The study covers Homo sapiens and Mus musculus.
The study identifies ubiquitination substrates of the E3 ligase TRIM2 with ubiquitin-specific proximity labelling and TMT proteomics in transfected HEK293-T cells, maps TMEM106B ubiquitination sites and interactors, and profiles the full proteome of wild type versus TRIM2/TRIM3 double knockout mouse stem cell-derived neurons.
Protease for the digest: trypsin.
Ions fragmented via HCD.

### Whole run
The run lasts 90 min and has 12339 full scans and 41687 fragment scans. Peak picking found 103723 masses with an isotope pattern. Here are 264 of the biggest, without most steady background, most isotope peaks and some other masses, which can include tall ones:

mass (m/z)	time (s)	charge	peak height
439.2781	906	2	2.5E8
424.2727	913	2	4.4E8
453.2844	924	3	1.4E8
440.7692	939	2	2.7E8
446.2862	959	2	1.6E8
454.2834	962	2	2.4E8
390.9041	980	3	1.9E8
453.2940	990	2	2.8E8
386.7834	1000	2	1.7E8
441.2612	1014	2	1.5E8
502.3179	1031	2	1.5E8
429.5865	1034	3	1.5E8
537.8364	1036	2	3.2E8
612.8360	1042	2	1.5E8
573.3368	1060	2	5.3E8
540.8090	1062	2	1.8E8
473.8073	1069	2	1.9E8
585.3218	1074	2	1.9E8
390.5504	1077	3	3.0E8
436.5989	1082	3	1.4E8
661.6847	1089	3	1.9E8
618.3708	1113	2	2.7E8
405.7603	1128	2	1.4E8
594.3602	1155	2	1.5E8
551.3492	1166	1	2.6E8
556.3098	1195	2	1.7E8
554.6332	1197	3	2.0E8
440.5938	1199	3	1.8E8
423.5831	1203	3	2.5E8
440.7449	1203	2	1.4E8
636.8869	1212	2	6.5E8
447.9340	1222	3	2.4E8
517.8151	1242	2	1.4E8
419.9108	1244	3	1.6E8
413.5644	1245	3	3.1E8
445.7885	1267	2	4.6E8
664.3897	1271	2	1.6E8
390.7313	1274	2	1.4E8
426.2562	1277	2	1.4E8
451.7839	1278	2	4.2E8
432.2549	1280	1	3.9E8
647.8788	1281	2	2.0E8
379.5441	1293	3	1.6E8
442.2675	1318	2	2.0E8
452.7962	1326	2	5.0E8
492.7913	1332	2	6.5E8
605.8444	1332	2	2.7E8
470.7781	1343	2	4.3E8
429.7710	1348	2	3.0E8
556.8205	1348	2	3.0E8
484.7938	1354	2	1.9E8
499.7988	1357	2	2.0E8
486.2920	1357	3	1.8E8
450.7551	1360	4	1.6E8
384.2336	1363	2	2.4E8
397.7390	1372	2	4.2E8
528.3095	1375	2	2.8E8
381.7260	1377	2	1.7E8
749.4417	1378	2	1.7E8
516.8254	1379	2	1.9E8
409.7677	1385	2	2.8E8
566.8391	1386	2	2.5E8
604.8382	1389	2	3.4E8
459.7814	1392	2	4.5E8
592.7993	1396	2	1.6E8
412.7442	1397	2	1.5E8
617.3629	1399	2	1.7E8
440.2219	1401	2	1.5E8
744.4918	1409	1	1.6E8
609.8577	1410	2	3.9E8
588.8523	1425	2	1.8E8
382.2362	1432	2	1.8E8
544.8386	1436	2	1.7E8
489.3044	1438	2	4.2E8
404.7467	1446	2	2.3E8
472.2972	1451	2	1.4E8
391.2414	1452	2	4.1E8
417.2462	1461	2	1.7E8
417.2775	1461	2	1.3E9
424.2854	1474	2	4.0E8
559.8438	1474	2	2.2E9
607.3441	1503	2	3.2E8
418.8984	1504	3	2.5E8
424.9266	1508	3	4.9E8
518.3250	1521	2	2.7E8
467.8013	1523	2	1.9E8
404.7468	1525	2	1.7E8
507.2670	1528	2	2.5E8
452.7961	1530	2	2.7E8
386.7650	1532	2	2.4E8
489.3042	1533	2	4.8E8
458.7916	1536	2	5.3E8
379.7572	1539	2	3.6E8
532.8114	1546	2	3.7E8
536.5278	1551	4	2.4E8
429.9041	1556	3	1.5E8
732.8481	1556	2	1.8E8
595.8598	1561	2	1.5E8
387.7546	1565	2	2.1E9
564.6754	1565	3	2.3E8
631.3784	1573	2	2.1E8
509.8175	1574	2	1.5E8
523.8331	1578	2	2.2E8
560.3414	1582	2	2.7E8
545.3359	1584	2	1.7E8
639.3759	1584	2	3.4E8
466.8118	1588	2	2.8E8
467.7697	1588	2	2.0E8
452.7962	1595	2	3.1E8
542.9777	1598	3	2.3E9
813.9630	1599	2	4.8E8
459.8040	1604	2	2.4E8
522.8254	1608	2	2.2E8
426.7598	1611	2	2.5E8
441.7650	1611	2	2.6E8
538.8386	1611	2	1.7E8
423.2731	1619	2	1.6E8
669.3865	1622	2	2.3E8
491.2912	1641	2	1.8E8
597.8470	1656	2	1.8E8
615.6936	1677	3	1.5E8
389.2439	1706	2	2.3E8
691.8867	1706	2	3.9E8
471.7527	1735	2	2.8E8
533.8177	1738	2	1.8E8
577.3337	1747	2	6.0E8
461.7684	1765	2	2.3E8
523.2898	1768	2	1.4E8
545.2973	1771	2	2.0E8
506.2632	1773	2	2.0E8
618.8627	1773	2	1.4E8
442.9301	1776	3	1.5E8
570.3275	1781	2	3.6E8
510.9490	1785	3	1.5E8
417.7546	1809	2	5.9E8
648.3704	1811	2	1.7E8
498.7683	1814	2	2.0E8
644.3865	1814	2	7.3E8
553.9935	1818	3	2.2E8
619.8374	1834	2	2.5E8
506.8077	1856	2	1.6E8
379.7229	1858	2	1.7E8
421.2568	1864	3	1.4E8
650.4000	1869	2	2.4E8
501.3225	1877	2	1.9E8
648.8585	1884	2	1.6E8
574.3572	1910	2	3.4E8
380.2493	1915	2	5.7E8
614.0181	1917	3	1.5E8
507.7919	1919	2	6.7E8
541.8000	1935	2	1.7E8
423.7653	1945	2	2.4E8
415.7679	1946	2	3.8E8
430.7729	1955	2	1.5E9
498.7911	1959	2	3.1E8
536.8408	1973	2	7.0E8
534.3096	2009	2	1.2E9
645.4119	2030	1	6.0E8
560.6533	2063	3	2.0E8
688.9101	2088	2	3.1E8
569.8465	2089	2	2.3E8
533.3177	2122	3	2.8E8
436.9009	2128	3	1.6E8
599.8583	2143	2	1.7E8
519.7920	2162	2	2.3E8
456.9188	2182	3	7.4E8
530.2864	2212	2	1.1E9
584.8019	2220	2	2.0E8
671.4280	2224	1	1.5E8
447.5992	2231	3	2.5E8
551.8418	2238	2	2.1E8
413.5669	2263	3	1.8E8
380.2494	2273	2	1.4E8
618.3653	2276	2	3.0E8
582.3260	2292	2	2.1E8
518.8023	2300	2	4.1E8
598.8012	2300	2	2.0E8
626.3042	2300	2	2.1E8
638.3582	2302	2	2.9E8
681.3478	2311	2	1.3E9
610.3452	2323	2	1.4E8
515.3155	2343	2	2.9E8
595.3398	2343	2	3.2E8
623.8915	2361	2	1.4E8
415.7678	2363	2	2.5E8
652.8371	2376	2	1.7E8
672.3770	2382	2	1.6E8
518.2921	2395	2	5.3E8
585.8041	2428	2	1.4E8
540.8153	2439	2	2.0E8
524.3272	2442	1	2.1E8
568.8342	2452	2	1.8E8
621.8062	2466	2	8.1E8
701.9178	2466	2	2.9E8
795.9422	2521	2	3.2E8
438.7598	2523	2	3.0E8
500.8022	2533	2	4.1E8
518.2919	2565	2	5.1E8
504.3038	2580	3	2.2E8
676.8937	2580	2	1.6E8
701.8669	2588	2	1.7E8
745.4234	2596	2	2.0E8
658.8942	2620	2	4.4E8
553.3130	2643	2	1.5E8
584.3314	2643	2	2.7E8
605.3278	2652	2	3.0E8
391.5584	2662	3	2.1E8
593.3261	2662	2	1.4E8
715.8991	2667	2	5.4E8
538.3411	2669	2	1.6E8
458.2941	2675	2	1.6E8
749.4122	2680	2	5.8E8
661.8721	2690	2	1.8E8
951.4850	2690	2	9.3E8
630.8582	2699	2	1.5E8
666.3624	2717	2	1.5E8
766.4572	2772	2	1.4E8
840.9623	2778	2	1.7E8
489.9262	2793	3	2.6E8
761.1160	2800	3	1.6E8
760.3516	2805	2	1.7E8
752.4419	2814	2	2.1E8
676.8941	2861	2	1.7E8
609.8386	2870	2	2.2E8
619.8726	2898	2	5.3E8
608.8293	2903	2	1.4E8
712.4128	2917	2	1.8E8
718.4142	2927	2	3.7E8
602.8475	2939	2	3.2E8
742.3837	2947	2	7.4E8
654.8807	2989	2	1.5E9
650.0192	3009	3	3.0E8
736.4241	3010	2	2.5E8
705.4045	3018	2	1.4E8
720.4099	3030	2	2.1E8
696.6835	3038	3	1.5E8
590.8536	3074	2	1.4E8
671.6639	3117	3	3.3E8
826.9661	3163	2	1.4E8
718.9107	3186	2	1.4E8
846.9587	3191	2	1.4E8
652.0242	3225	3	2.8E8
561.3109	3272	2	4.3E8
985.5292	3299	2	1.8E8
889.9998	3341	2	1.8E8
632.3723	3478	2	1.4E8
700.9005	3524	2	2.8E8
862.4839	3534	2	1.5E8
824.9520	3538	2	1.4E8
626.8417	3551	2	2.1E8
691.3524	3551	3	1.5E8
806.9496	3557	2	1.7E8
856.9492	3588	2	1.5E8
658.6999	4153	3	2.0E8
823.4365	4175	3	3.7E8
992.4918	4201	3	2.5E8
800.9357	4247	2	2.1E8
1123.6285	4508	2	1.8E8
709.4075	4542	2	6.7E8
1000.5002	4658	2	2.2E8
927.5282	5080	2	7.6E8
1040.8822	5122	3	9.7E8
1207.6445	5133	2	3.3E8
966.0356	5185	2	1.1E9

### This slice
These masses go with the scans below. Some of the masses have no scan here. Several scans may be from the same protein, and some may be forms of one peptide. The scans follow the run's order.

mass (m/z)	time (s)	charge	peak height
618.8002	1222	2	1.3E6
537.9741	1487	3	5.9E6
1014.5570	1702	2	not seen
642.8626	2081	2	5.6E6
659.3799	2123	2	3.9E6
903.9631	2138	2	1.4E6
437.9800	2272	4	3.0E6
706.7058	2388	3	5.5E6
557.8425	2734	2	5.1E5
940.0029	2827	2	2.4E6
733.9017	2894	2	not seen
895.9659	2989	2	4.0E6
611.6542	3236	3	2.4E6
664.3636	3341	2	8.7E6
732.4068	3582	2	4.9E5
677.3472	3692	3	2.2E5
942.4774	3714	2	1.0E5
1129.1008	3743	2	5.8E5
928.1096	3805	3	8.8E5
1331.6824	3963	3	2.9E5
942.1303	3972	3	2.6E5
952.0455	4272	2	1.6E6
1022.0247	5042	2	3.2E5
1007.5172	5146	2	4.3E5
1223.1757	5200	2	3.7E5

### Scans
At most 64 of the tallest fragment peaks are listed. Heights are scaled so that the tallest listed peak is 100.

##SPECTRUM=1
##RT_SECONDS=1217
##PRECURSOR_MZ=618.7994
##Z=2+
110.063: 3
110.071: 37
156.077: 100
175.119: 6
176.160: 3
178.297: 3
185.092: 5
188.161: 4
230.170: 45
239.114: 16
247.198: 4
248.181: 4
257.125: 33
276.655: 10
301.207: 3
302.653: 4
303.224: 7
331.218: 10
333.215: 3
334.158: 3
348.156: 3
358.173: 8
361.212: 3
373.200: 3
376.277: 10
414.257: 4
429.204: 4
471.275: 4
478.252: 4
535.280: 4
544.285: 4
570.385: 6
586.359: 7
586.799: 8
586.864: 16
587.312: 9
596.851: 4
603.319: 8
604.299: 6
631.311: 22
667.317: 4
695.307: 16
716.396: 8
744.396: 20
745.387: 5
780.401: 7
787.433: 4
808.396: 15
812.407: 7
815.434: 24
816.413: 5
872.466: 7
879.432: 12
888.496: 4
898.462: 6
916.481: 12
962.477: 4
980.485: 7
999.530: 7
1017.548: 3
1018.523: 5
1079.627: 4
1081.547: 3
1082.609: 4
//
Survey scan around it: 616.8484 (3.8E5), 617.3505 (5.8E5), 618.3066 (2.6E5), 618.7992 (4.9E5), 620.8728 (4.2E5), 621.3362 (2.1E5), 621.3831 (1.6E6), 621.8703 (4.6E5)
Assigned peaks: 110.071 (Imm-H) | 156.077 (y1) | 230.170 (cleaved tag) | 239.114 (y2-H2O) | 257.125 (y2) | 303.224 (a1) | 331.218 (b1) | 358.173 (y3) | 414.257 (b2-CH4SO) | 429.204 (y4) | 471.275 (b3-CH4SO) | 478.252 (b2) | 535.280 (b3) | 586.799 (parent-CH4SO^2) | 631.311 (b4-CH4SO) | 667.317 (a4) | 695.307 (b4) | 744.396 (b5-CH4SO) | 780.401 (a5) | 808.396 (b5) | 815.434 (b6-CH4SO) | 879.432 (b6) | 916.481 (b7-CH4SO) | 962.477 (b7-H2O) | 980.485 (b7)
Top candidate: [TMT6plex]-TM[Oxidation]GC[Carbamidomethyl]LATTH 99%
Protein: 4-aminobutyrate aminotransferase, mitochondrial (Abat, P61922)

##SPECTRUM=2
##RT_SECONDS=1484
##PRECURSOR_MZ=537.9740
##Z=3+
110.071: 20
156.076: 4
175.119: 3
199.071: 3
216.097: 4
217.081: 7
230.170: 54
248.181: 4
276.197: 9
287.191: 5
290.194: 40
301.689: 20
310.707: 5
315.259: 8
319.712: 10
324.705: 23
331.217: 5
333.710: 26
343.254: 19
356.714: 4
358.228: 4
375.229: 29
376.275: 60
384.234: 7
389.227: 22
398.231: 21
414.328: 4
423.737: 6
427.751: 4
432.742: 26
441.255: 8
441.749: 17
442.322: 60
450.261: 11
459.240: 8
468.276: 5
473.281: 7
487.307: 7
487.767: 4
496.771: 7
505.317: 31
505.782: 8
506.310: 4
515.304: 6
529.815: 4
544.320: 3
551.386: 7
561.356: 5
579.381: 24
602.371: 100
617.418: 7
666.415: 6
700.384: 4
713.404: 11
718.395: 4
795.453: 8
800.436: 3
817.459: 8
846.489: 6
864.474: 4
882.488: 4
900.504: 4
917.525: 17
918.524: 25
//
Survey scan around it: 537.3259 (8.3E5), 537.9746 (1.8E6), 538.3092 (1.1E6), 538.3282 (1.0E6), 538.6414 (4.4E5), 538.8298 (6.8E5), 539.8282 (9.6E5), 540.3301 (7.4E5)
Assigned peaks: 110.071 (Imm-H) | 199.071 (int(SE-H2O)) | 216.097 (int(SQ)) | 217.081 (int(SE)) | 230.170 (cleaved tag) | 290.194 (b3^2) | 301.689 (y3^2) | 315.259 (a1) | 324.705 (b4-H2O^2) | 333.710 (b4^2) | 343.254 (b1) | 356.714 (y4-H2O^2) | 376.275 (y1) | 389.227 (b5-H2O^2) | 398.231 (b5^2) | 414.328 (a2) | 432.742 (b6-H2O^2) | 441.749 (b6^2) | 442.322 (b2) | 487.307 (y2-H2O) | 496.771 (b7-H2O^2) | 505.317 (y2) | 551.386 (a3) | 579.381 (b3) | 602.371 (y3) | 666.415 (b4) | 713.404 (y4-NH3) | 795.453 (b5) | 800.436 (y5-NH3) | 817.459 (y5) | 864.474 (b6-H2O) | 882.488 (b6)
Top candidate: [TMT6plex]-IVHSESQPEK[TMT6plex] 99%
Protein: Protein Shroom2 (Shroom2, A2ALU4)

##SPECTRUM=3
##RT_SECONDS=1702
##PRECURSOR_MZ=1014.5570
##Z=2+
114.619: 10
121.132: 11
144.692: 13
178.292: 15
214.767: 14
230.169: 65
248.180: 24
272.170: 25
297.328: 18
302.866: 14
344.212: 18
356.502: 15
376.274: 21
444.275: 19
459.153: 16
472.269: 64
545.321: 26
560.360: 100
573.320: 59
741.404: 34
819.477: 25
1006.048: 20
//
Assigned peaks: 230.169 (cleaved tag) | 344.212 (b1) | 376.274 (y1) | 444.275 (a2) | 472.269 (b2) | 545.321 (a3) | 560.360 (y3) | 573.320 (b3) | 741.404 (b5) | 819.477 (y6) | 1006.048 (parent-NH3^2)
Top candidate: [TMT6plex]-NQTPAPTAAQTSAPSK[TMT6plex] 90%
Protein: Disco-interacting protein 2 homolog B (Dip2b, Q3UH60)

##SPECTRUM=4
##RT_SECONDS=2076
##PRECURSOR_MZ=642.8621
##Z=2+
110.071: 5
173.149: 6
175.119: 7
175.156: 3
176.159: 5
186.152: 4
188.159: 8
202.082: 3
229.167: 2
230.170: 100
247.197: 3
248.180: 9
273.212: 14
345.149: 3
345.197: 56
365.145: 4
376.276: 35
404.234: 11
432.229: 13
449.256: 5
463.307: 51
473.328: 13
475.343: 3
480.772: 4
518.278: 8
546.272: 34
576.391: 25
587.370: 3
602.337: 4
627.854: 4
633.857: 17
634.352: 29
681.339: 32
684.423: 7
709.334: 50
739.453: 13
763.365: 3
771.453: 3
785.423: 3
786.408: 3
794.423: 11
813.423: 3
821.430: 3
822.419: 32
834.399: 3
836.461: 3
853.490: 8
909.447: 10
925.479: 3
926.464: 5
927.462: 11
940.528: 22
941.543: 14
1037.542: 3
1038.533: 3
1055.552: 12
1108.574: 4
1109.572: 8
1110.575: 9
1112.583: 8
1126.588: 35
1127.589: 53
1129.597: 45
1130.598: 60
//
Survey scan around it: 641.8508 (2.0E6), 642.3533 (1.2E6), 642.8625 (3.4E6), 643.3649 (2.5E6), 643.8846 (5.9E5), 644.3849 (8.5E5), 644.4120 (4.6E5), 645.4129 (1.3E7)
Assigned peaks: 202.082 (int(SN)) | 230.170 (cleaved tag) | 345.197 (b1) | 365.145 (int(SNY)) | 376.276 (y1) | 404.234 (a2) | 432.229 (b2) | 463.307 (y2) | 518.278 (a3) | 546.272 (b3) | 576.391 (y3) | 633.857 (parent-H2O^2) | 634.352 (parent-NH3^2) | 681.339 (a4) | 709.334 (b4) | 739.453 (y4) | 794.423 (a5) | 822.419 (b5) | 853.490 (y5) | 909.447 (b6) | 940.528 (y6)
Top candidate: [TMT6plex]-DSNYISK[TMT6plex] 99%
Protein: Platelet-derived growth factor receptor beta (Pdgfrb, P05622)

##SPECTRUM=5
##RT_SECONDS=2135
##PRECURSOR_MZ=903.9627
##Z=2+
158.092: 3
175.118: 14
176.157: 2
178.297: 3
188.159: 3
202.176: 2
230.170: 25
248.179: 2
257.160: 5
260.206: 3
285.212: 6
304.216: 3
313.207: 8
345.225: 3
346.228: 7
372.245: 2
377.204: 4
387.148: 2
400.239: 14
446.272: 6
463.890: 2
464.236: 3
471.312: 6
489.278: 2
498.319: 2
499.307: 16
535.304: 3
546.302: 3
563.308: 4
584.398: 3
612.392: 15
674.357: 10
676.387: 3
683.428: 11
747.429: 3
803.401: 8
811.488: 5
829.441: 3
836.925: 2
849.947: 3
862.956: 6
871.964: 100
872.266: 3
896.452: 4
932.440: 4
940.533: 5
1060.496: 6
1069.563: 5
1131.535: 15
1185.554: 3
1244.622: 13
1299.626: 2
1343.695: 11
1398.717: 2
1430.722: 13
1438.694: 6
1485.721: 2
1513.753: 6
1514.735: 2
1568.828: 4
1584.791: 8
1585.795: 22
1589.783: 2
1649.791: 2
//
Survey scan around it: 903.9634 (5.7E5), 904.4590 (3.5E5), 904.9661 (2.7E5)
Assigned peaks: 158.092 (y1-NH3) | 175.118 (y1) | 230.170 (cleaved tag) | 257.160 (y2-NH3) | 345.225 (y3) | 377.204 (b1) | 387.148 (int(QEE)) | 400.239 (b2-CH4SO) | 464.236 (b2) | 489.278 (y5) | 499.307 (b3-CH4SO) | 535.304 (a3) | 546.302 (y6) | 563.308 (b3) | 612.392 (b4-CH4SO) | 674.357 (y7) | 676.387 (b4) | 683.428 (b5-CH4SO) | 747.429 (b5) | 803.401 (y8) | 811.488 (b6-CH4SO) | 871.964 (parent-CH4SO^2) | 932.440 (y9) | 940.533 (b7-CH4SO) | 1060.496 (y10) | 1131.535 (y11) | 1244.622 (y12) | 1343.695 (y13) | 1430.722 (y14)
Top candidate: [TMT6plex]-M[Oxidation]SVLAQEEQGGSAVR 99%
Protein: Negative elongation factor D (Nelfcd, Q922L6)

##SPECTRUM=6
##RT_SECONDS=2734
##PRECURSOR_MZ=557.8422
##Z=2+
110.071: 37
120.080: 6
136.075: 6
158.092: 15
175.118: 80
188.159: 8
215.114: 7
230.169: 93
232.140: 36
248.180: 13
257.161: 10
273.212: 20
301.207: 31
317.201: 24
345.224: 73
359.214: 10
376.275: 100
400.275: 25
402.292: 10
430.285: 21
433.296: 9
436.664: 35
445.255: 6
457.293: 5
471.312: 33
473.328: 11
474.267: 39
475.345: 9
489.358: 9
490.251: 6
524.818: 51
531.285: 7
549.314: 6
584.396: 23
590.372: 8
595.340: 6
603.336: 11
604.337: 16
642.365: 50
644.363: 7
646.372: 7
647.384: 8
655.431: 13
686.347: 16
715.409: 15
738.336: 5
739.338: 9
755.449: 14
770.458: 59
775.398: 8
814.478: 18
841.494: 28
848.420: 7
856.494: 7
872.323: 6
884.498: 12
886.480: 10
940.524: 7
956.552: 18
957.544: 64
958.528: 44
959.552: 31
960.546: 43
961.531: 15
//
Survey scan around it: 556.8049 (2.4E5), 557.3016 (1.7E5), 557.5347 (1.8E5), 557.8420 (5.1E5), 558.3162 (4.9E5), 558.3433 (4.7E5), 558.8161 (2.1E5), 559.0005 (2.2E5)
Assigned peaks: 158.092 (y1-NH3) | 175.118 (y1) | 230.169 (cleaved tag) | 257.161 (y2-NH3) | 273.212 (a1) | 301.207 (b1) | 345.224 (y3) | 400.275 (b2) | 471.312 (b3) | 531.285 (y5) | 584.396 (b4) | 655.431 (b5) | 715.409 (y7) | 770.458 (b6) | 814.478 (y8) | 841.494 (b7)
Top candidate: [TMT6plex]-AVAIADAVR 99%
Protein: Ran GTPase-activating protein 1 (Rangap1, P46061)

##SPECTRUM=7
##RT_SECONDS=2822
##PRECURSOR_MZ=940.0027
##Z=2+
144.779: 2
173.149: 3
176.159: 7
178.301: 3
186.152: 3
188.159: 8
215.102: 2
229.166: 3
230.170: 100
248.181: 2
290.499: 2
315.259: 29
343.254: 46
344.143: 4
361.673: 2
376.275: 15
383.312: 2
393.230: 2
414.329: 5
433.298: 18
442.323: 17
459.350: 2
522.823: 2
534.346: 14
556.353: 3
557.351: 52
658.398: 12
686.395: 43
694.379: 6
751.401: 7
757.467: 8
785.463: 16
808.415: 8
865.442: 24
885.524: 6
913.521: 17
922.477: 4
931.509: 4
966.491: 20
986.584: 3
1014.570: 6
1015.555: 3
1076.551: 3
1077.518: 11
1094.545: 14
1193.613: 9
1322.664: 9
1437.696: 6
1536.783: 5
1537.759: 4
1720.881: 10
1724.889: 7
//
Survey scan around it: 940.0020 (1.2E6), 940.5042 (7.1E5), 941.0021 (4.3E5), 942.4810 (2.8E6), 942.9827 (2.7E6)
Assigned peaks: 215.102 (int(VD)) | 230.170 (cleaved tag) | 315.259 (a1) | 343.254 (b1) | 344.143 (int(VDE)) | 376.275 (y1) | 414.329 (a2) | 433.298 (y2) | 442.323 (b2) | 534.346 (y3) | 557.351 (b3) | 658.398 (a4) | 686.395 (b4) | 694.379 (y4) | 751.401 (y5) | 757.467 (a5) | 785.463 (b5) | 808.415 (y6) | 865.442 (y7) | 885.524 (a6) | 913.521 (b6) | 966.491 (y8) | 1014.570 (b7) | 1076.551 (y9-H2O) | 1077.518 (y9-NH3) | 1094.545 (y9) | 1193.613 (y10) | 1322.664 (y11) | 1437.696 (y12)
Top candidate: [TMT6plex]-LVDEVQTGGGC[Carbamidomethyl]TGK[TMT6plex] 99%
Protein: 4-aminobutyrate aminotransferase, mitochondrial (Abat, P61922)

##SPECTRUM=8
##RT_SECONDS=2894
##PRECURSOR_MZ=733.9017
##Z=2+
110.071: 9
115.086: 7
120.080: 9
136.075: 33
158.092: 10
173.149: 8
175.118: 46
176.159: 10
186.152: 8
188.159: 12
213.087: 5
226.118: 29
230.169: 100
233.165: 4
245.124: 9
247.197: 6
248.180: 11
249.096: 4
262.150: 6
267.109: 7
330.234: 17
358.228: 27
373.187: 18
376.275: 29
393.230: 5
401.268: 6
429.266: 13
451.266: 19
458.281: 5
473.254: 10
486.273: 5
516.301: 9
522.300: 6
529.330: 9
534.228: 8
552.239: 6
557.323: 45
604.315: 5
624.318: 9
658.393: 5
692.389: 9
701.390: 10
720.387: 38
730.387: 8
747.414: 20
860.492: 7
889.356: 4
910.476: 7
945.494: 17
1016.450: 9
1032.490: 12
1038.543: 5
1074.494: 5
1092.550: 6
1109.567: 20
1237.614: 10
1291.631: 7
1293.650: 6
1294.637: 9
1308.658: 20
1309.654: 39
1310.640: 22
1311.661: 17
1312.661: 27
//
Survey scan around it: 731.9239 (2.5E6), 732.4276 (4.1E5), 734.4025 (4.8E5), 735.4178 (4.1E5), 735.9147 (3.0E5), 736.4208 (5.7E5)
Assigned peaks: 120.080 (Imm-F) | 136.075 (Imm-Y) | 158.092 (y1-NH3) | 175.118 (y1) | 230.169 (cleaved tag) | 245.124 (y2-NH3) | 262.150 (y2) | 330.234 (a1) | 358.228 (b1) | 373.187 (int(PQF)) | 401.268 (a2) | 429.266 (b2) | 486.273 (int(PQFI)) | 522.300 (y4) | 529.330 (a3) | 557.323 (b3) | 692.389 (a4) | 720.387 (b4) | 730.387 (y6-NH3) | 747.414 (y6) | 910.476 (y7) | 945.494 (b6) | 1038.543 (y8) | 1109.567 (y9)
Top candidate: [TMT6plex]-QAQYPQFISR 99%
Protein: 4-aminobutyrate aminotransferase, mitochondrial (Abat, P61922)

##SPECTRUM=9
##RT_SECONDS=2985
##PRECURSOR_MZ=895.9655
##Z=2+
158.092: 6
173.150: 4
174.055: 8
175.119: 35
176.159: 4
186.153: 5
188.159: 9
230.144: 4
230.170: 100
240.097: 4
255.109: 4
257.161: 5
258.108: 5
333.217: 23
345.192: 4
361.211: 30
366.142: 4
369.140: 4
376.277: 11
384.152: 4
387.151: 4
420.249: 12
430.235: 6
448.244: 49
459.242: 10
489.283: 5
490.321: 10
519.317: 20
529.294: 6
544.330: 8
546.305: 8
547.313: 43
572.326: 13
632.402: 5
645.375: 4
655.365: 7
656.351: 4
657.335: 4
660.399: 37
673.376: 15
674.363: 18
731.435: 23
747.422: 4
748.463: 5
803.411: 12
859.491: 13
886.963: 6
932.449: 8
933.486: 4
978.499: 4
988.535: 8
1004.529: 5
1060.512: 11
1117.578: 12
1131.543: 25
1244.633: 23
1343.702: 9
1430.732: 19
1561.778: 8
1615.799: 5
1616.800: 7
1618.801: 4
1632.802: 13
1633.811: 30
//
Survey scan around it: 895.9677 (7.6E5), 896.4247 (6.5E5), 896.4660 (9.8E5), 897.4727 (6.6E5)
Compared with scan 5, the neutral mass is about 15.99 Da lighter. The peaks in common include that scan's y7, y8, y9, y10, y11, y12, y13 and y14. Shifted by that mass: scan 5's b1 to 361.211, b2 to 448.244, b3 to 547.313, b4 to 660.399, b5 to 731.435.
Assigned peaks: 158.092 (y1-NH3) | 175.119 (y1) | 230.170 (cleaved tag) | 257.161 (y2-NH3) | 258.108 (int(QE)) | 333.217 (a1) | 361.211 (b1) | 369.140 (int(QEE-H2O)) | 387.151 (int(QEE)) | 420.249 (a2) | 430.235 (b2-H2O) | 448.244 (b2) | 489.283 (y5) | 519.317 (a3) | 529.294 (b3-H2O) | 546.305 (y6) | 547.313 (b3) | 632.402 (a4) | 656.351 (y7-H2O) | 657.335 (y7-NH3) | 660.399 (b4) | 674.363 (y7) | 731.435 (b5) | 803.411 (y8) | 859.491 (b6) | 886.963 (parent-H2O^2) | 932.449 (y9) | 988.535 (b7) | 1060.512 (y10) | 1117.578 (b8) | 1131.543 (y11) | 1244.633 (y12) | 1343.702 (y13) | 1430.732 (y14) | 1616.800 (b14)
Top candidate: [TMT6plex]-MSVLAQEEQGGSAVR 99%
Protein: Negative elongation factor D (Nelfcd, Q922L6)

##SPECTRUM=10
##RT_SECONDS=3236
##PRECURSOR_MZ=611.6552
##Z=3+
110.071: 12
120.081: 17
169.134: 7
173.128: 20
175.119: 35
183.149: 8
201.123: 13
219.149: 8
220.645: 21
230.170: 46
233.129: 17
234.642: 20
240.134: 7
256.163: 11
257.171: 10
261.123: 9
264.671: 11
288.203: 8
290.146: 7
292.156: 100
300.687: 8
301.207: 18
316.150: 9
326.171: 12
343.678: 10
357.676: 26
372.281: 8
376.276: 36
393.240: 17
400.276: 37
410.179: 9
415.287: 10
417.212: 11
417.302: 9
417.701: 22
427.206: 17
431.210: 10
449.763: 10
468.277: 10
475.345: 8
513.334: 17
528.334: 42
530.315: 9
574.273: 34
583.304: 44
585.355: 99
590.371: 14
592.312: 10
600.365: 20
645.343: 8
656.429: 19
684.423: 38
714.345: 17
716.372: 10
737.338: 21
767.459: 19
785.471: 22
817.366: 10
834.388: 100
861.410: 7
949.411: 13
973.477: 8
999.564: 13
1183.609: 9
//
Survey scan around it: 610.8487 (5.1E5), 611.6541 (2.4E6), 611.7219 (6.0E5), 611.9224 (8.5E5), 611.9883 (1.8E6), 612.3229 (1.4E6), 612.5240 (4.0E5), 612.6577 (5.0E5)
Assigned peaks: 110.071 (Imm-H) | 120.081 (Imm-F) | 173.128 (int(VT-CO)) | 175.119 (y1) | 201.123 (int(VT)) | 230.170 (cleaved tag) | 233.129 (int(PY-CO)) | 261.123 (int(PY)) | 290.146 (y2) | 301.207 (b1) | 316.150 (int(TVD)) | 372.281 (a2) | 400.276 (b2) | 410.179 (y3-NH3) | 417.701 (y6^2) | 427.206 (y3) | 528.334 (b3) | 574.273 (y4) | 585.355 (b4) | 656.429 (a5) | 684.423 (b5) | 737.338 (y5) | 767.459 (b6-H2O) | 785.471 (b6) | 817.366 (y6-NH3) | 834.388 (y6) | 949.411 (y7) | 999.564 (b8)
Top candidate: [TMT6plex]-AVQGVTVDPYFHDR 99%
Protein: GATOR2 complex protein MIOS (Mios, Q8VE19)

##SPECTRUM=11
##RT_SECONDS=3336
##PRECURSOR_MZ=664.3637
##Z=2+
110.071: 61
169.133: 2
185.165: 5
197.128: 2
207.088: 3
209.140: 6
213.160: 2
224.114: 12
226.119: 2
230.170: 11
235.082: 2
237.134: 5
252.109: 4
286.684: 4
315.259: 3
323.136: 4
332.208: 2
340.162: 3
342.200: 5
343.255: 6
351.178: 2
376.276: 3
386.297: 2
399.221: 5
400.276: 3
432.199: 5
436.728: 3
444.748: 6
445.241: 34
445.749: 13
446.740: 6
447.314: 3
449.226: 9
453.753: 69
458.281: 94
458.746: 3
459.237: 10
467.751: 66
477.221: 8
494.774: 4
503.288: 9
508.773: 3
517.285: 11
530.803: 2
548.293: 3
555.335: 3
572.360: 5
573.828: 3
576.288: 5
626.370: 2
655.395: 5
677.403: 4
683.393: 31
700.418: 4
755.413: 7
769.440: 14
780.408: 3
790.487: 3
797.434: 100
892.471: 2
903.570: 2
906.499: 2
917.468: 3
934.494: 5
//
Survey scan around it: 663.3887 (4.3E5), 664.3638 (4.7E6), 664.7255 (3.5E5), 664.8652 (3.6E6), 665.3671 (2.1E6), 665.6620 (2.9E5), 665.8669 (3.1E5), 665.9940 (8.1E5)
Assigned peaks: 110.071 (Imm-H) | 185.165 (int(VL-CO)) | 209.140 (int(HV-CO)) | 213.160 (int(VL)) | 224.114 (int(NH-CO)) | 226.119 (int(PQ)) | 230.170 (cleaved tag) | 237.134 (int(HV)) | 252.109 (int(NH)) | 315.259 (a1) | 340.162 (int(PQN)) | 343.255 (b1) | 351.178 (int(NHV)) | 458.281 (b2) | 458.746 (b6-H2O^2) | 459.237 (b6-NH3^2) | 467.751 (b6^2) | 477.221 (int(PQNH)) | 508.773 (b7-NH3^2) | 517.285 (b7^2) | 555.335 (b3) | 573.828 (b8^2) | 576.288 (int(PQNHV)) | 655.395 (a4) | 683.393 (b4) | 769.440 (a5) | 780.408 (b5-NH3) | 797.434 (b5) | 906.499 (a6) | 917.468 (b6-NH3) | 934.494 (b6)
Top candidate: [TMT6plex]-LDPQNHVLY 99%
Protein: Stress-induced-phosphoprotein 1 (Stip1, Q60864)

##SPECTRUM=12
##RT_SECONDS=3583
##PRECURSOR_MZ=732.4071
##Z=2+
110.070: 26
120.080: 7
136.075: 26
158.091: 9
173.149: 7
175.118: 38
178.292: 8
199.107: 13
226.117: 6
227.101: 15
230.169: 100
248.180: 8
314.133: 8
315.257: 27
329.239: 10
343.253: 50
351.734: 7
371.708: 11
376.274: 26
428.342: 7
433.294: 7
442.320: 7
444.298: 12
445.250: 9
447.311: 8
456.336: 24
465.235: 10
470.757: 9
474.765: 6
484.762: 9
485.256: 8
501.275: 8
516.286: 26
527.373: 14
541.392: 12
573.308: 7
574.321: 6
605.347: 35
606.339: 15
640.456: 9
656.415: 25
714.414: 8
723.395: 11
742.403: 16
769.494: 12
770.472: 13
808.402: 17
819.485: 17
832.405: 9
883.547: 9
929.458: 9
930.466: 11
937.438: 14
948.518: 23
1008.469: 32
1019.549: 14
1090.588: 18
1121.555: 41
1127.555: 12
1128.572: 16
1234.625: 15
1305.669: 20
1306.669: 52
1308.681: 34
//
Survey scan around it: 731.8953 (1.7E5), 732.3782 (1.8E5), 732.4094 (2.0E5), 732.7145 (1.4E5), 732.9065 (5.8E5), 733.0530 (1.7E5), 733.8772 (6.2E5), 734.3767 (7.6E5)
Assigned peaks: 136.075 (Imm-Y) | 158.091 (y1-NH3) | 175.118 (y1) | 230.169 (cleaved tag) | 315.257 (a1) | 343.253 (b1) | 428.342 (a2) | 445.250 (y4) | 456.336 (b2) | 516.286 (y5) | 527.373 (b3) | 656.415 (b4) | 723.395 (parent-H2O^2) | 819.485 (b5) | 937.438 (y8) | 948.518 (b6) | 1008.469 (y9) | 1019.549 (b7) | 1090.588 (b8) | 1121.555 (y10)
Top candidate: [TMT6plex]-LLAEYEAAQAR 99%
Protein: C2 calcium-dependent domain-containing protein 4C (C2cd4c, Q5HZI2)

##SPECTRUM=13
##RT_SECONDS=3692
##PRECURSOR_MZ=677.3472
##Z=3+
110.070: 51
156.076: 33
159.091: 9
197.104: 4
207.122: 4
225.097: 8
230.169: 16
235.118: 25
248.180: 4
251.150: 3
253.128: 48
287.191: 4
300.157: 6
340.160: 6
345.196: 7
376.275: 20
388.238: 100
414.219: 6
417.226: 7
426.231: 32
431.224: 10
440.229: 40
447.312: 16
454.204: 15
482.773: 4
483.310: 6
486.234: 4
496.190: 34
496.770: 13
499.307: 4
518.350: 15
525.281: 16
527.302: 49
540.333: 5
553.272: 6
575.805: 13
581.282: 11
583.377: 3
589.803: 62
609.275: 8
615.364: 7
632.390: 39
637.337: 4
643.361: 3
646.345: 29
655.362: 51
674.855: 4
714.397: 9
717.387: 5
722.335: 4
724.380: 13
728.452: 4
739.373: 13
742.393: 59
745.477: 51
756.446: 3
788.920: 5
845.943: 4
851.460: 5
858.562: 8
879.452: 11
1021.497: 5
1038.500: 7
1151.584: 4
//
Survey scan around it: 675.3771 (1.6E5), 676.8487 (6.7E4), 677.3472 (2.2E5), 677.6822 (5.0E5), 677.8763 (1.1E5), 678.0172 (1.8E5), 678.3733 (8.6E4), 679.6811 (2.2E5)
Assigned peaks: 110.070 (Imm-H) | 156.076 (y1) | 159.091 (Imm-W) | 197.104 (int(SH-CO)) | 225.097 (int(SH)) | 230.169 (cleaved tag) | 235.118 (y2-H2O) | 251.150 (int(HL)) | 253.128 (y2) | 287.191 (b1) | 300.157 (int(LGE)) | 340.160 (y3) | 431.224 (b7-H2O^2) | 440.229 (b7^2) | 454.204 (y4) | 483.310 (b3) | 486.234 (int(GEIW)) | 496.770 (b8^2) | 525.281 (b9^2) | 540.333 (b4) | 553.272 (y5) | 589.803 (b10^2) | 637.337 (b11-H2O^2) | 646.345 (b11^2) | 655.362 (b5) | 714.397 (a6) | 724.380 (b6-H2O) | 742.393 (b6) | 788.920 (b13^2) | 845.943 (b14^2) | 851.460 (a7) | 879.452 (b7) | 1038.500 (y9) | 1151.584 (y10)
Top candidate: [TMT6plex]-GPVGDSHLGEIWVNSPH 99%
Protein: Disco-interacting protein 2 homolog B (Dip2b, Q3UH60)

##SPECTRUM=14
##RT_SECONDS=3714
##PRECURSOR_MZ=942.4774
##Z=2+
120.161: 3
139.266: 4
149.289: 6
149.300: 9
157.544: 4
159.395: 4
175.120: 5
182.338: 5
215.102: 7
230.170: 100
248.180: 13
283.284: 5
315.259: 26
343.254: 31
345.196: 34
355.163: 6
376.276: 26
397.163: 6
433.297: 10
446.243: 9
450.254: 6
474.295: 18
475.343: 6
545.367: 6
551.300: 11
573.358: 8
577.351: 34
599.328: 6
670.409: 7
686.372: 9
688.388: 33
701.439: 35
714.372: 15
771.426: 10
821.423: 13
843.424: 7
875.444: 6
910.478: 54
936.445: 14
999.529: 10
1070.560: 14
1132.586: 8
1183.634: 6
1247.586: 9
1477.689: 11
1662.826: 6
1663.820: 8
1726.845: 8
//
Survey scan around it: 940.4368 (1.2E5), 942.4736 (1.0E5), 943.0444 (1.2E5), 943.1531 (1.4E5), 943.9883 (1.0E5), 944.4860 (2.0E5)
Assigned peaks: 230.170 (cleaved tag) | 315.259 (a1) | 343.254 (b1) | 376.276 (y1) | 433.297 (y2) | 474.295 (b2) | 545.367 (a3) | 573.358 (b3) | 577.351 (y4) | 688.388 (b4) | 771.426 (b5-CH4SO) | 821.423 (y6) | 910.478 (parent-CH4SO^2) | 936.445 (y7)
Top candidate: [TMT6plex]-IMVDM[Oxidation]LDEDGSGK[TMT6plex] 99%
Protein: Calpain-2 catalytic subunit (Capn2, O08529)

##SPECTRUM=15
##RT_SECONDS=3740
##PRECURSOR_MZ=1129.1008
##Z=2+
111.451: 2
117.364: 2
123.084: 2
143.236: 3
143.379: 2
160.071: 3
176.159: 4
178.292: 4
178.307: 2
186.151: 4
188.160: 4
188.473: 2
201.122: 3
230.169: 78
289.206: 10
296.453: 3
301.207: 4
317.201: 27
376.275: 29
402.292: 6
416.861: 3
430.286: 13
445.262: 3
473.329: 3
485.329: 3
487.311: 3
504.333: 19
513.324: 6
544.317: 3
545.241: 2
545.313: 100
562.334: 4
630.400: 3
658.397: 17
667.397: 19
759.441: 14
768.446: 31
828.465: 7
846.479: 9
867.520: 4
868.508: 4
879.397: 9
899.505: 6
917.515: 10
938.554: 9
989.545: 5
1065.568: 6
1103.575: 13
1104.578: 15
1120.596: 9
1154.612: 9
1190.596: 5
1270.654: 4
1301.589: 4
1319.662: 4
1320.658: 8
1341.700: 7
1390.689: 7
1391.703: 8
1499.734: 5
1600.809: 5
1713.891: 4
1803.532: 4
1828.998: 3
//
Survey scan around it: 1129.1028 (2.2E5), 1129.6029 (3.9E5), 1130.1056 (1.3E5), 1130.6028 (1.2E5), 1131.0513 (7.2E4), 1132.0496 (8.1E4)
Assigned peaks: 201.122 (int(VT)) | 230.169 (cleaved tag) | 289.206 (a1) | 317.201 (b1) | 376.275 (y1) | 402.292 (a2) | 430.286 (b2) | 487.311 (y2-NH3) | 504.333 (y2) | 545.313 (b3) | 630.400 (a4) | 658.397 (b4) | 667.397 (y3) | 759.441 (b5) | 768.446 (y4) | 828.465 (b6-H2O) | 846.479 (b6) | 867.520 (y5) | 899.505 (b7-H2O) | 917.515 (b7) | 938.554 (y6) | 1103.575 (b9) | 1104.578 (b9 iso1) | 1120.596 (parent-NH3^2) | 1154.612 (y8) | 1190.596 (b10) | 1319.662 (b11) | 1390.689 (b12) | 1391.703 (b12 iso1)
Top candidate: [TMT6plex]-SIDITSAADSEAVTYQK[TMT6plex] 99%
Protein: Calpain-2 catalytic subunit (Capn2, O08529)

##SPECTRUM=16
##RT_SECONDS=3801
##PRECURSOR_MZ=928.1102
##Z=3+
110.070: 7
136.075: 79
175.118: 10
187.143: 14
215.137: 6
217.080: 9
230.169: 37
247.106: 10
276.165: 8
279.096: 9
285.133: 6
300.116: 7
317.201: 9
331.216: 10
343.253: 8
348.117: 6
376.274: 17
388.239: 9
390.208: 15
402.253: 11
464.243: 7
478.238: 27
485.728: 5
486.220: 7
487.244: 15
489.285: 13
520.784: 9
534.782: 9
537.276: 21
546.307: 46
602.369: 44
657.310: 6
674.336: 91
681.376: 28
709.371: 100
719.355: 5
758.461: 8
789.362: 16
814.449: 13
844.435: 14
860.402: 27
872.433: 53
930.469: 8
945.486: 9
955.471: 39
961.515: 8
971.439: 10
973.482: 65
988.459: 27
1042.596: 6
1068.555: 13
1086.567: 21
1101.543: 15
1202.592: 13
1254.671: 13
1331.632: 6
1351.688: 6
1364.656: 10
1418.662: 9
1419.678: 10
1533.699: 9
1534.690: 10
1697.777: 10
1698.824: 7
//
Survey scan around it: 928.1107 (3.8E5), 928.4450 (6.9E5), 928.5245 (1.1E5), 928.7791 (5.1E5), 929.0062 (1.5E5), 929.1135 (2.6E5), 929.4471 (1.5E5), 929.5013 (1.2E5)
Assigned peaks: 110.070 (Imm-H) | 136.075 (Imm-Y) | 175.118 (y1) | 187.143 (int(TI-CO)) | 215.137 (int(TI)) | 217.080 (int(SE)) | 230.169 (cleaved tag) | 276.165 (y2) | 279.096 (int(YD)) | 285.133 (int(HF)) | 331.216 (b1) | 390.208 (y3) | 402.253 (b2) | 485.728 (y8-H2O^2) | 486.220 (y8-NH3^2) | 489.285 (b3) | 537.276 (y4) | 546.307 (b4) | 657.310 (y5-NH3) | 674.336 (y5) | 681.376 (a5) | 709.371 (b5) | 789.362 (y6) | 844.435 (a6) | 860.402 (y7) | 872.433 (b6) | 945.486 (a7) | 955.471 (b7-H2O) | 971.439 (y8-NH3) | 973.482 (b7) | 988.459 (y8) | 1068.555 (b8-H2O) | 1086.567 (b8) | 1101.543 (y9) | 1202.592 (y10) | 1331.632 (y11) | 1364.656 (b10) | 1418.662 (y12) | 1533.699 (y13) | 1534.690 (y13 iso1)
Top candidate: [TMT6plex]-TASGYYTIYDSETLQADHFNTR 99%
Protein: Disco-interacting protein 2 homolog B (Dip2b, Q3UH60)

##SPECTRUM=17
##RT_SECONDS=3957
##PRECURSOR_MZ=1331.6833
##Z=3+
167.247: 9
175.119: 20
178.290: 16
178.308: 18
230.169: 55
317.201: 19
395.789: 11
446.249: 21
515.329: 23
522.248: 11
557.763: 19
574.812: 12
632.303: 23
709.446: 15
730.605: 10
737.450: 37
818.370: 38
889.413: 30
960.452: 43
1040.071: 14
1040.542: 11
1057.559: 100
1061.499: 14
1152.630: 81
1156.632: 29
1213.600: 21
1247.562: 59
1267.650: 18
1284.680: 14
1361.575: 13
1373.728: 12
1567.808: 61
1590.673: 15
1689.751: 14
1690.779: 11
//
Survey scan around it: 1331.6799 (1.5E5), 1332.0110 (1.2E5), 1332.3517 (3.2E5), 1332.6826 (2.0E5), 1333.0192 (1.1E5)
Assigned peaks: 175.119 (y1) | 230.169 (cleaved tag) | 317.201 (b1) | 446.249 (b2) | 515.329 (y4) | 632.303 (b4) | 737.450 (int(PGAGPK[TMT6plex])) | 818.370 (b6) | 889.413 (b7) | 960.452 (b8) | 1040.071 (y17^2) | 1040.542 (y10-NH3) | 1057.559 (y10) | 1061.499 (b9) | 1152.630 (y20^2) | 1156.632 (y11) | 1213.600 (b23^2) | 1247.562 (b11) | 1267.650 (y12-NH3) | 1284.680 (y12) | 1373.728 (y26^2) | 1567.808 (y14) | 1689.751 (b17)
Top candidate: [TMT6plex]-SEGEGEAATADGGAASVPGAGPK[TMT6plex]PWQVPASASEVQIR 90%
Protein: BRISC and BRCA1-A complex member 1 (Babam1, Q3UI43)

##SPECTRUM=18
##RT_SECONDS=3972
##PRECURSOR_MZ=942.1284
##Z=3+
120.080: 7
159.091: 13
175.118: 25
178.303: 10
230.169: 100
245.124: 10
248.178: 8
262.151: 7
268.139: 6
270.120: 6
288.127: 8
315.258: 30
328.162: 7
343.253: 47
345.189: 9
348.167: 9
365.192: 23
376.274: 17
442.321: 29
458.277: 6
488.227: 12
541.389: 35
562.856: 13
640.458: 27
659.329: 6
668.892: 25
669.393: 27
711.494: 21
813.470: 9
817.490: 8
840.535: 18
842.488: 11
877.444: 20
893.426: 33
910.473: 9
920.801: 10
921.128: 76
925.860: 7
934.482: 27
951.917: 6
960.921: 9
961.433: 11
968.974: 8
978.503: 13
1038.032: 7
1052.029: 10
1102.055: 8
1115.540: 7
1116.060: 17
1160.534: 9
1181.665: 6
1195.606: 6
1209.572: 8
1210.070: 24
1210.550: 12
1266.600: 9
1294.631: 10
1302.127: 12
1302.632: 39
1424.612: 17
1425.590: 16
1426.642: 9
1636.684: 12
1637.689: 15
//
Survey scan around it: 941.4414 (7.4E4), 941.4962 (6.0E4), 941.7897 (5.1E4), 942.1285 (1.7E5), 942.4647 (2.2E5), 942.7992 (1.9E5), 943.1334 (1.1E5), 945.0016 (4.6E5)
Assigned peaks: 120.080 (Imm-F) | 159.091 (Imm-W) | 175.118 (y1) | 230.169 (cleaved tag) | 245.124 (y2-NH3) | 262.151 (y2) | 315.258 (a1) | 343.253 (b1) | 345.189 (y3-CH4SO) | 442.321 (b2) | 541.389 (b3) | 562.856 (b8^2) | 640.458 (b4) | 668.892 (b10^2) | 669.393 (b10^2 iso1) | 711.494 (b5) | 840.535 (b6) | 893.426 (y7-CH4SO) | 920.801 (parent-CH4SO^3) | 934.482 (b15^2) | 1424.612 (y12-CH4SO) | 1636.684 (y14-CH4SO) | 1637.689 (y14-CH4SO iso1)
Top candidate: [TMT6plex]-IVVVAEQRPDASEEDSFQWM[Oxidation]SR 99%
Protein: Disco-interacting protein 2 homolog B (Dip2b, Q3UH60)

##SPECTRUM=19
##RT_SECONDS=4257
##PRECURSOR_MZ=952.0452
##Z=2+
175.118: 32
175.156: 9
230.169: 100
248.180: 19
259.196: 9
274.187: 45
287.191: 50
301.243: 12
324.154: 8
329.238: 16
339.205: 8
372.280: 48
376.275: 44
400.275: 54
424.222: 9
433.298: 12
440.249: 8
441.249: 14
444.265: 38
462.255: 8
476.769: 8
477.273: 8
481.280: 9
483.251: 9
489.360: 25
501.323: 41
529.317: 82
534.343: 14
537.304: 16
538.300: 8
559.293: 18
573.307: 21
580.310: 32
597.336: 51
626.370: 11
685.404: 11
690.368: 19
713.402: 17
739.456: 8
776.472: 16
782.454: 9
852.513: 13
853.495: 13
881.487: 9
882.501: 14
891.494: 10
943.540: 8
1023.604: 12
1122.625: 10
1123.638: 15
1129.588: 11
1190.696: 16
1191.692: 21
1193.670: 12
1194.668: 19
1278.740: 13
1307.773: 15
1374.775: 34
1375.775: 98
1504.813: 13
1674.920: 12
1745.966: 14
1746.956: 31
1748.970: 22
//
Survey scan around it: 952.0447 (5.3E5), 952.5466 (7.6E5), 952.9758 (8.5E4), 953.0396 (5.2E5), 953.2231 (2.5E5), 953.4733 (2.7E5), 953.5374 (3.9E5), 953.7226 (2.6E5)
Assigned peaks: 175.118 (y1) | 230.169 (cleaved tag) | 259.196 (a1) | 274.187 (y2) | 287.191 (b1) | 324.154 (int(PPE)) | 339.205 (int(PAAV)) | 372.280 (a2) | 400.275 (b2) | 481.280 (int(PAAVAA)) | 483.251 (y4-NH3) | 501.323 (a3) | 529.317 (b3) | 580.310 (y5-NH3) | 597.336 (y5) | 626.370 (b4) | 685.404 (a5) | 713.402 (b5) | 853.495 (a7) | 881.487 (b7) | 943.540 (parent-NH3^2) | 1122.625 (b10) | 1190.696 (y12) | 1191.692 (y12 iso1) | 1193.670 (b11) | 1374.775 (y14)
Top candidate: [TMT6plex]-GLEPSPAAVAALPPEVR 99%
Protein: Disco-interacting protein 2 homolog B (Dip2b, Q3UH60)

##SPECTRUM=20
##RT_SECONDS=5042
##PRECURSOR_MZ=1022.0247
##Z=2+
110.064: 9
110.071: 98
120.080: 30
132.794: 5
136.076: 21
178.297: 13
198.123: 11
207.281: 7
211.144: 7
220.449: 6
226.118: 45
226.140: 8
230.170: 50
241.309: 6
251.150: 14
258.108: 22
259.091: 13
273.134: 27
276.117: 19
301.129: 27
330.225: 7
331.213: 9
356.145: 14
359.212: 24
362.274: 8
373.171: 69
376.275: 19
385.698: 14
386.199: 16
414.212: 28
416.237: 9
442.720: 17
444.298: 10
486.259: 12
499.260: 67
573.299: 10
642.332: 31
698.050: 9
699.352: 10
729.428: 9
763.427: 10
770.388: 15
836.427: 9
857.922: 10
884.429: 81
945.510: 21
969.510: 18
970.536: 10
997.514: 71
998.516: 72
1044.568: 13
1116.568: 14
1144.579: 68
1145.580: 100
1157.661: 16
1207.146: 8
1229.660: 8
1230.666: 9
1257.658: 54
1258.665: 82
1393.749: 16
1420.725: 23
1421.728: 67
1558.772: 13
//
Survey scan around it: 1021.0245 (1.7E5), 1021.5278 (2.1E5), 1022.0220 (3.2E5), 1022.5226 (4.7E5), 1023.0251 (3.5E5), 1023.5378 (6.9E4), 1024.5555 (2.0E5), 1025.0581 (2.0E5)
Assigned peaks: 110.071 (Imm-H) | 120.080 (Imm-F) | 136.076 (Imm-Y) | 198.123 (int(PQ-CO)) | 211.144 (int(LP)) | 226.118 (int(PQ)) | 230.170 (cleaved tag) | 251.150 (int(HL)) | 258.108 (y2-H2O) | 259.091 (y2-NH3) | 273.134 (int(YH-CO)) | 276.117 (y2) | 301.129 (int(YH)) | 331.213 (a1) | 356.145 (y3-NH3) | 359.212 (b1) | 373.171 (y3) | 414.212 (int(IYH)) | 416.237 (b2) | 486.259 (y4) | 642.332 (b4) | 699.352 (b5) | 770.388 (b6) | 884.429 (b7) | 997.514 (b8) | 998.516 (b8 iso1) | 1144.579 (b9) | 1257.658 (b10) | 1258.665 (b10 iso1) | 1420.725 (b11)
Top candidate: [TMT6plex]-EGPEGANLFIYHLPQE 99%
Protein: CUGBP Elav-like family member 1 (Celf1, P28659) (or a close relative)

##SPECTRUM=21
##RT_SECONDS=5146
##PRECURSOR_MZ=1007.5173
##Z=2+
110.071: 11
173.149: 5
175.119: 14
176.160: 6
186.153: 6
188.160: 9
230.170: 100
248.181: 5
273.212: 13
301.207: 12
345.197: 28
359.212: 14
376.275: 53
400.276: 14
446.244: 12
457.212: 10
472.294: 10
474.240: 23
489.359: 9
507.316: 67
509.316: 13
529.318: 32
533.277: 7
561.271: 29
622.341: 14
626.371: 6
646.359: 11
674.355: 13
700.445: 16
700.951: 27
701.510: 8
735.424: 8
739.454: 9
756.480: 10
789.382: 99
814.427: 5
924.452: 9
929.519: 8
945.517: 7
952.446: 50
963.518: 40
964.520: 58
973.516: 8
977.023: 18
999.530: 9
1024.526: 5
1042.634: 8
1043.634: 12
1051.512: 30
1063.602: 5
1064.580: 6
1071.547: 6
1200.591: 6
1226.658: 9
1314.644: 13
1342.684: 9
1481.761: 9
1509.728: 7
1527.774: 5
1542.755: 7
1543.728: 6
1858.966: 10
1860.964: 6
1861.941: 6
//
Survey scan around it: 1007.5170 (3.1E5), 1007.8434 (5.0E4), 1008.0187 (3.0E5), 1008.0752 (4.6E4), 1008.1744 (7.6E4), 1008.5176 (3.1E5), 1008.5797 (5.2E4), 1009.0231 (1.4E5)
Assigned peaks: 230.170 (cleaved tag) | 345.197 (b1) | 376.275 (y1) | 446.244 (a2) | 457.212 (int(PMLD)) | 474.240 (b2) | 507.316 (y2) | 533.277 (a3) | 561.271 (b3) | 622.341 (y3) | 646.359 (a4) | 674.355 (b4) | 735.424 (y4) | 789.382 (b5) | 924.452 (a6) | 952.446 (b6) | 963.518 (y6) | 1051.512 (b7)
Top candidate: [TMT6plex]-DESIDYVPMLDMK[TMT6plex] 99%
Protein: Platelet-derived growth factor receptor beta (Pdgfrb, P05622)

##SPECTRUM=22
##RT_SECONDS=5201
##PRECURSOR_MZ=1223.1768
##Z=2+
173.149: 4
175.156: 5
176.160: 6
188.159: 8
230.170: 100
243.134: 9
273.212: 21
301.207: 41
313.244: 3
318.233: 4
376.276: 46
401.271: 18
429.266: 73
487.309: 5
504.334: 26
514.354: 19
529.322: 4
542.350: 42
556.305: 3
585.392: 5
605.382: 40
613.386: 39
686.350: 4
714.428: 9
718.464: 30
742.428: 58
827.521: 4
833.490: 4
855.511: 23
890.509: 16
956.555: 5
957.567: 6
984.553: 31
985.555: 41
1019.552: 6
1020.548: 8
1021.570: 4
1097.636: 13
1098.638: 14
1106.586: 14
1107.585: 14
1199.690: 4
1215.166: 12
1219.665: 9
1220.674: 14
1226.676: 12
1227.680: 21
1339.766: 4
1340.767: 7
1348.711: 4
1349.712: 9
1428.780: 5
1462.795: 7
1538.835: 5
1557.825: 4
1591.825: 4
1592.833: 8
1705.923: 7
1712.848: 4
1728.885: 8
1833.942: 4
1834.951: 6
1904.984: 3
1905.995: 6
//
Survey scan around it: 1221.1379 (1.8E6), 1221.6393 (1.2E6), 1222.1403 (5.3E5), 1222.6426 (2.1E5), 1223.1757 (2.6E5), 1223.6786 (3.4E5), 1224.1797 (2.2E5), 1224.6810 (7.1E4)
Assigned peaks: 230.170 (cleaved tag) | 243.134 (int(EL)) | 273.212 (a1) | 301.207 (b1) | 376.276 (y1) | 401.271 (a2) | 429.266 (b2) | 487.309 (y2-NH3) | 504.334 (y2) | 514.354 (a3) | 542.350 (b3) | 585.392 (a4) | 605.382 (y3) | 613.386 (b4) | 714.428 (a5) | 718.464 (y4) | 742.428 (b5) | 827.521 (a6) | 833.490 (y5) | 855.511 (b6) | 890.509 (y6) | 956.555 (a7) | 957.567 (a7 iso1) | 984.553 (b7) | 1019.552 (y7) | 1097.636 (b8) | 1098.638 (b8 iso1) | 1106.586 (y8) | 1107.585 (y8 iso1) | 1219.665 (y9) | 1226.676 (b9) | 1339.766 (b10) | 1348.711 (y10)
Top candidate: [TMT6plex]-AQLAELELELSEGDITQK[TMT6plex] 99%
Protein: Disco-interacting protein 2 homolog B (Dip2b, Q3UH60)

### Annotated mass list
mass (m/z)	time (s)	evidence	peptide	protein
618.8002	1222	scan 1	[TMT6plex]-TM[Oxidation]GC[Carbamidomethyl]LATTH	Abat
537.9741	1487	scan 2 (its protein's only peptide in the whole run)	[TMT6plex]-IVHSESQPEK[TMT6plex]	Shroom2 (rests on one peptide)
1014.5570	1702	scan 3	[TMT6plex]-NQTPAPTAAQTSAPSK[TMT6plex]	Dip2b
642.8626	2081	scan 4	[TMT6plex]-DSNYISK[TMT6plex]	Pdgfrb
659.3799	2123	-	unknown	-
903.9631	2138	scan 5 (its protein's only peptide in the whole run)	[TMT6plex]-M[Oxidation]SVLAQEEQGGSAVR	Nelfcd (rests on one peptide)
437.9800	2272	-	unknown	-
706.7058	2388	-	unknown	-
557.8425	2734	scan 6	[TMT6plex]-AVAIADAVR	Rangap1
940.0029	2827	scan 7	[TMT6plex]-LVDEVQTGGGC[Carbamidomethyl]TGK[TMT6plex]	Abat
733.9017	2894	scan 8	[TMT6plex]-QAQYPQFISR	Abat
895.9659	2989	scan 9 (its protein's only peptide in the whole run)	[TMT6plex]-MSVLAQEEQGGSAVR	Nelfcd (rests on one peptide)
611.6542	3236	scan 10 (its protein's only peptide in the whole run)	[TMT6plex]-AVQGVTVDPYFHDR	Mios (rests on one peptide)
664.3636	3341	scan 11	[TMT6plex]-LDPQNHVLY	Stip1
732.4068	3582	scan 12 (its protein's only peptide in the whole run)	[TMT6plex]-LLAEYEAAQAR	C2cd4c (rests on one peptide)
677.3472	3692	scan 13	[TMT6plex]-GPVGDSHLGEIWVNSPH	Dip2b
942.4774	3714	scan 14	[TMT6plex]-IMVDM[Oxidation]LDEDGSGK[TMT6plex]	Capn2
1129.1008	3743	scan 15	[TMT6plex]-SIDITSAADSEAVTYQK[TMT6plex]	Capn2
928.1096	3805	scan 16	[TMT6plex]-TASGYYTIYDSETLQADHFNTR	Dip2b
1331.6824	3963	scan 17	[TMT6plex]-SEGEGEAATADGGAASVPGAGPK[TMT6plex]PWQVPASASEVQIR	Babam1
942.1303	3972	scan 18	[TMT6plex]-IVVVAEQRPDASEEDSFQWM[Oxidation]SR	Dip2b
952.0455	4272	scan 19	[TMT6plex]-GLEPSPAAVAALPPEVR	Dip2b
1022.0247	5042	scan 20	[TMT6plex]-EGPEGANLFIYHLPQE	Celf1 (or a close relative)
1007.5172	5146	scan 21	[TMT6plex]-DESIDYVPMLDMK[TMT6plex]	Pdgfrb
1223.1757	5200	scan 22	[TMT6plex]-AQLAELELELSEGDITQK[TMT6plex]	Dip2b

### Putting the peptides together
- Scans 1, 7 and 8: 3 peptides of 4-aminobutyrate aminotransferase, mitochondrial (Abat, P61922). These scans cover residues 221-229, 324-337 and 423-432 of its 500 residues.
- Scans 3, 13, 16, 18, 19 and 22: 6 peptides of Disco-interacting protein 2 homolog B (Dip2b, Q3UH60). These scans cover residues 5-39, 68-83, 857-878 and 1381-1419 of its 1574 residues.
- Scans 4 and 21: 2 peptides of Platelet-derived growth factor receptor beta (Pdgfrb, P05622). These scans cover residues 745-757 and 853-859 of its 1098 residues.
- Scans 14 and 15: 2 peptides of Calpain-2 catalytic subunit (Capn2, O08529). These scans cover residues 241-257 and 579-591 of its 700 residues.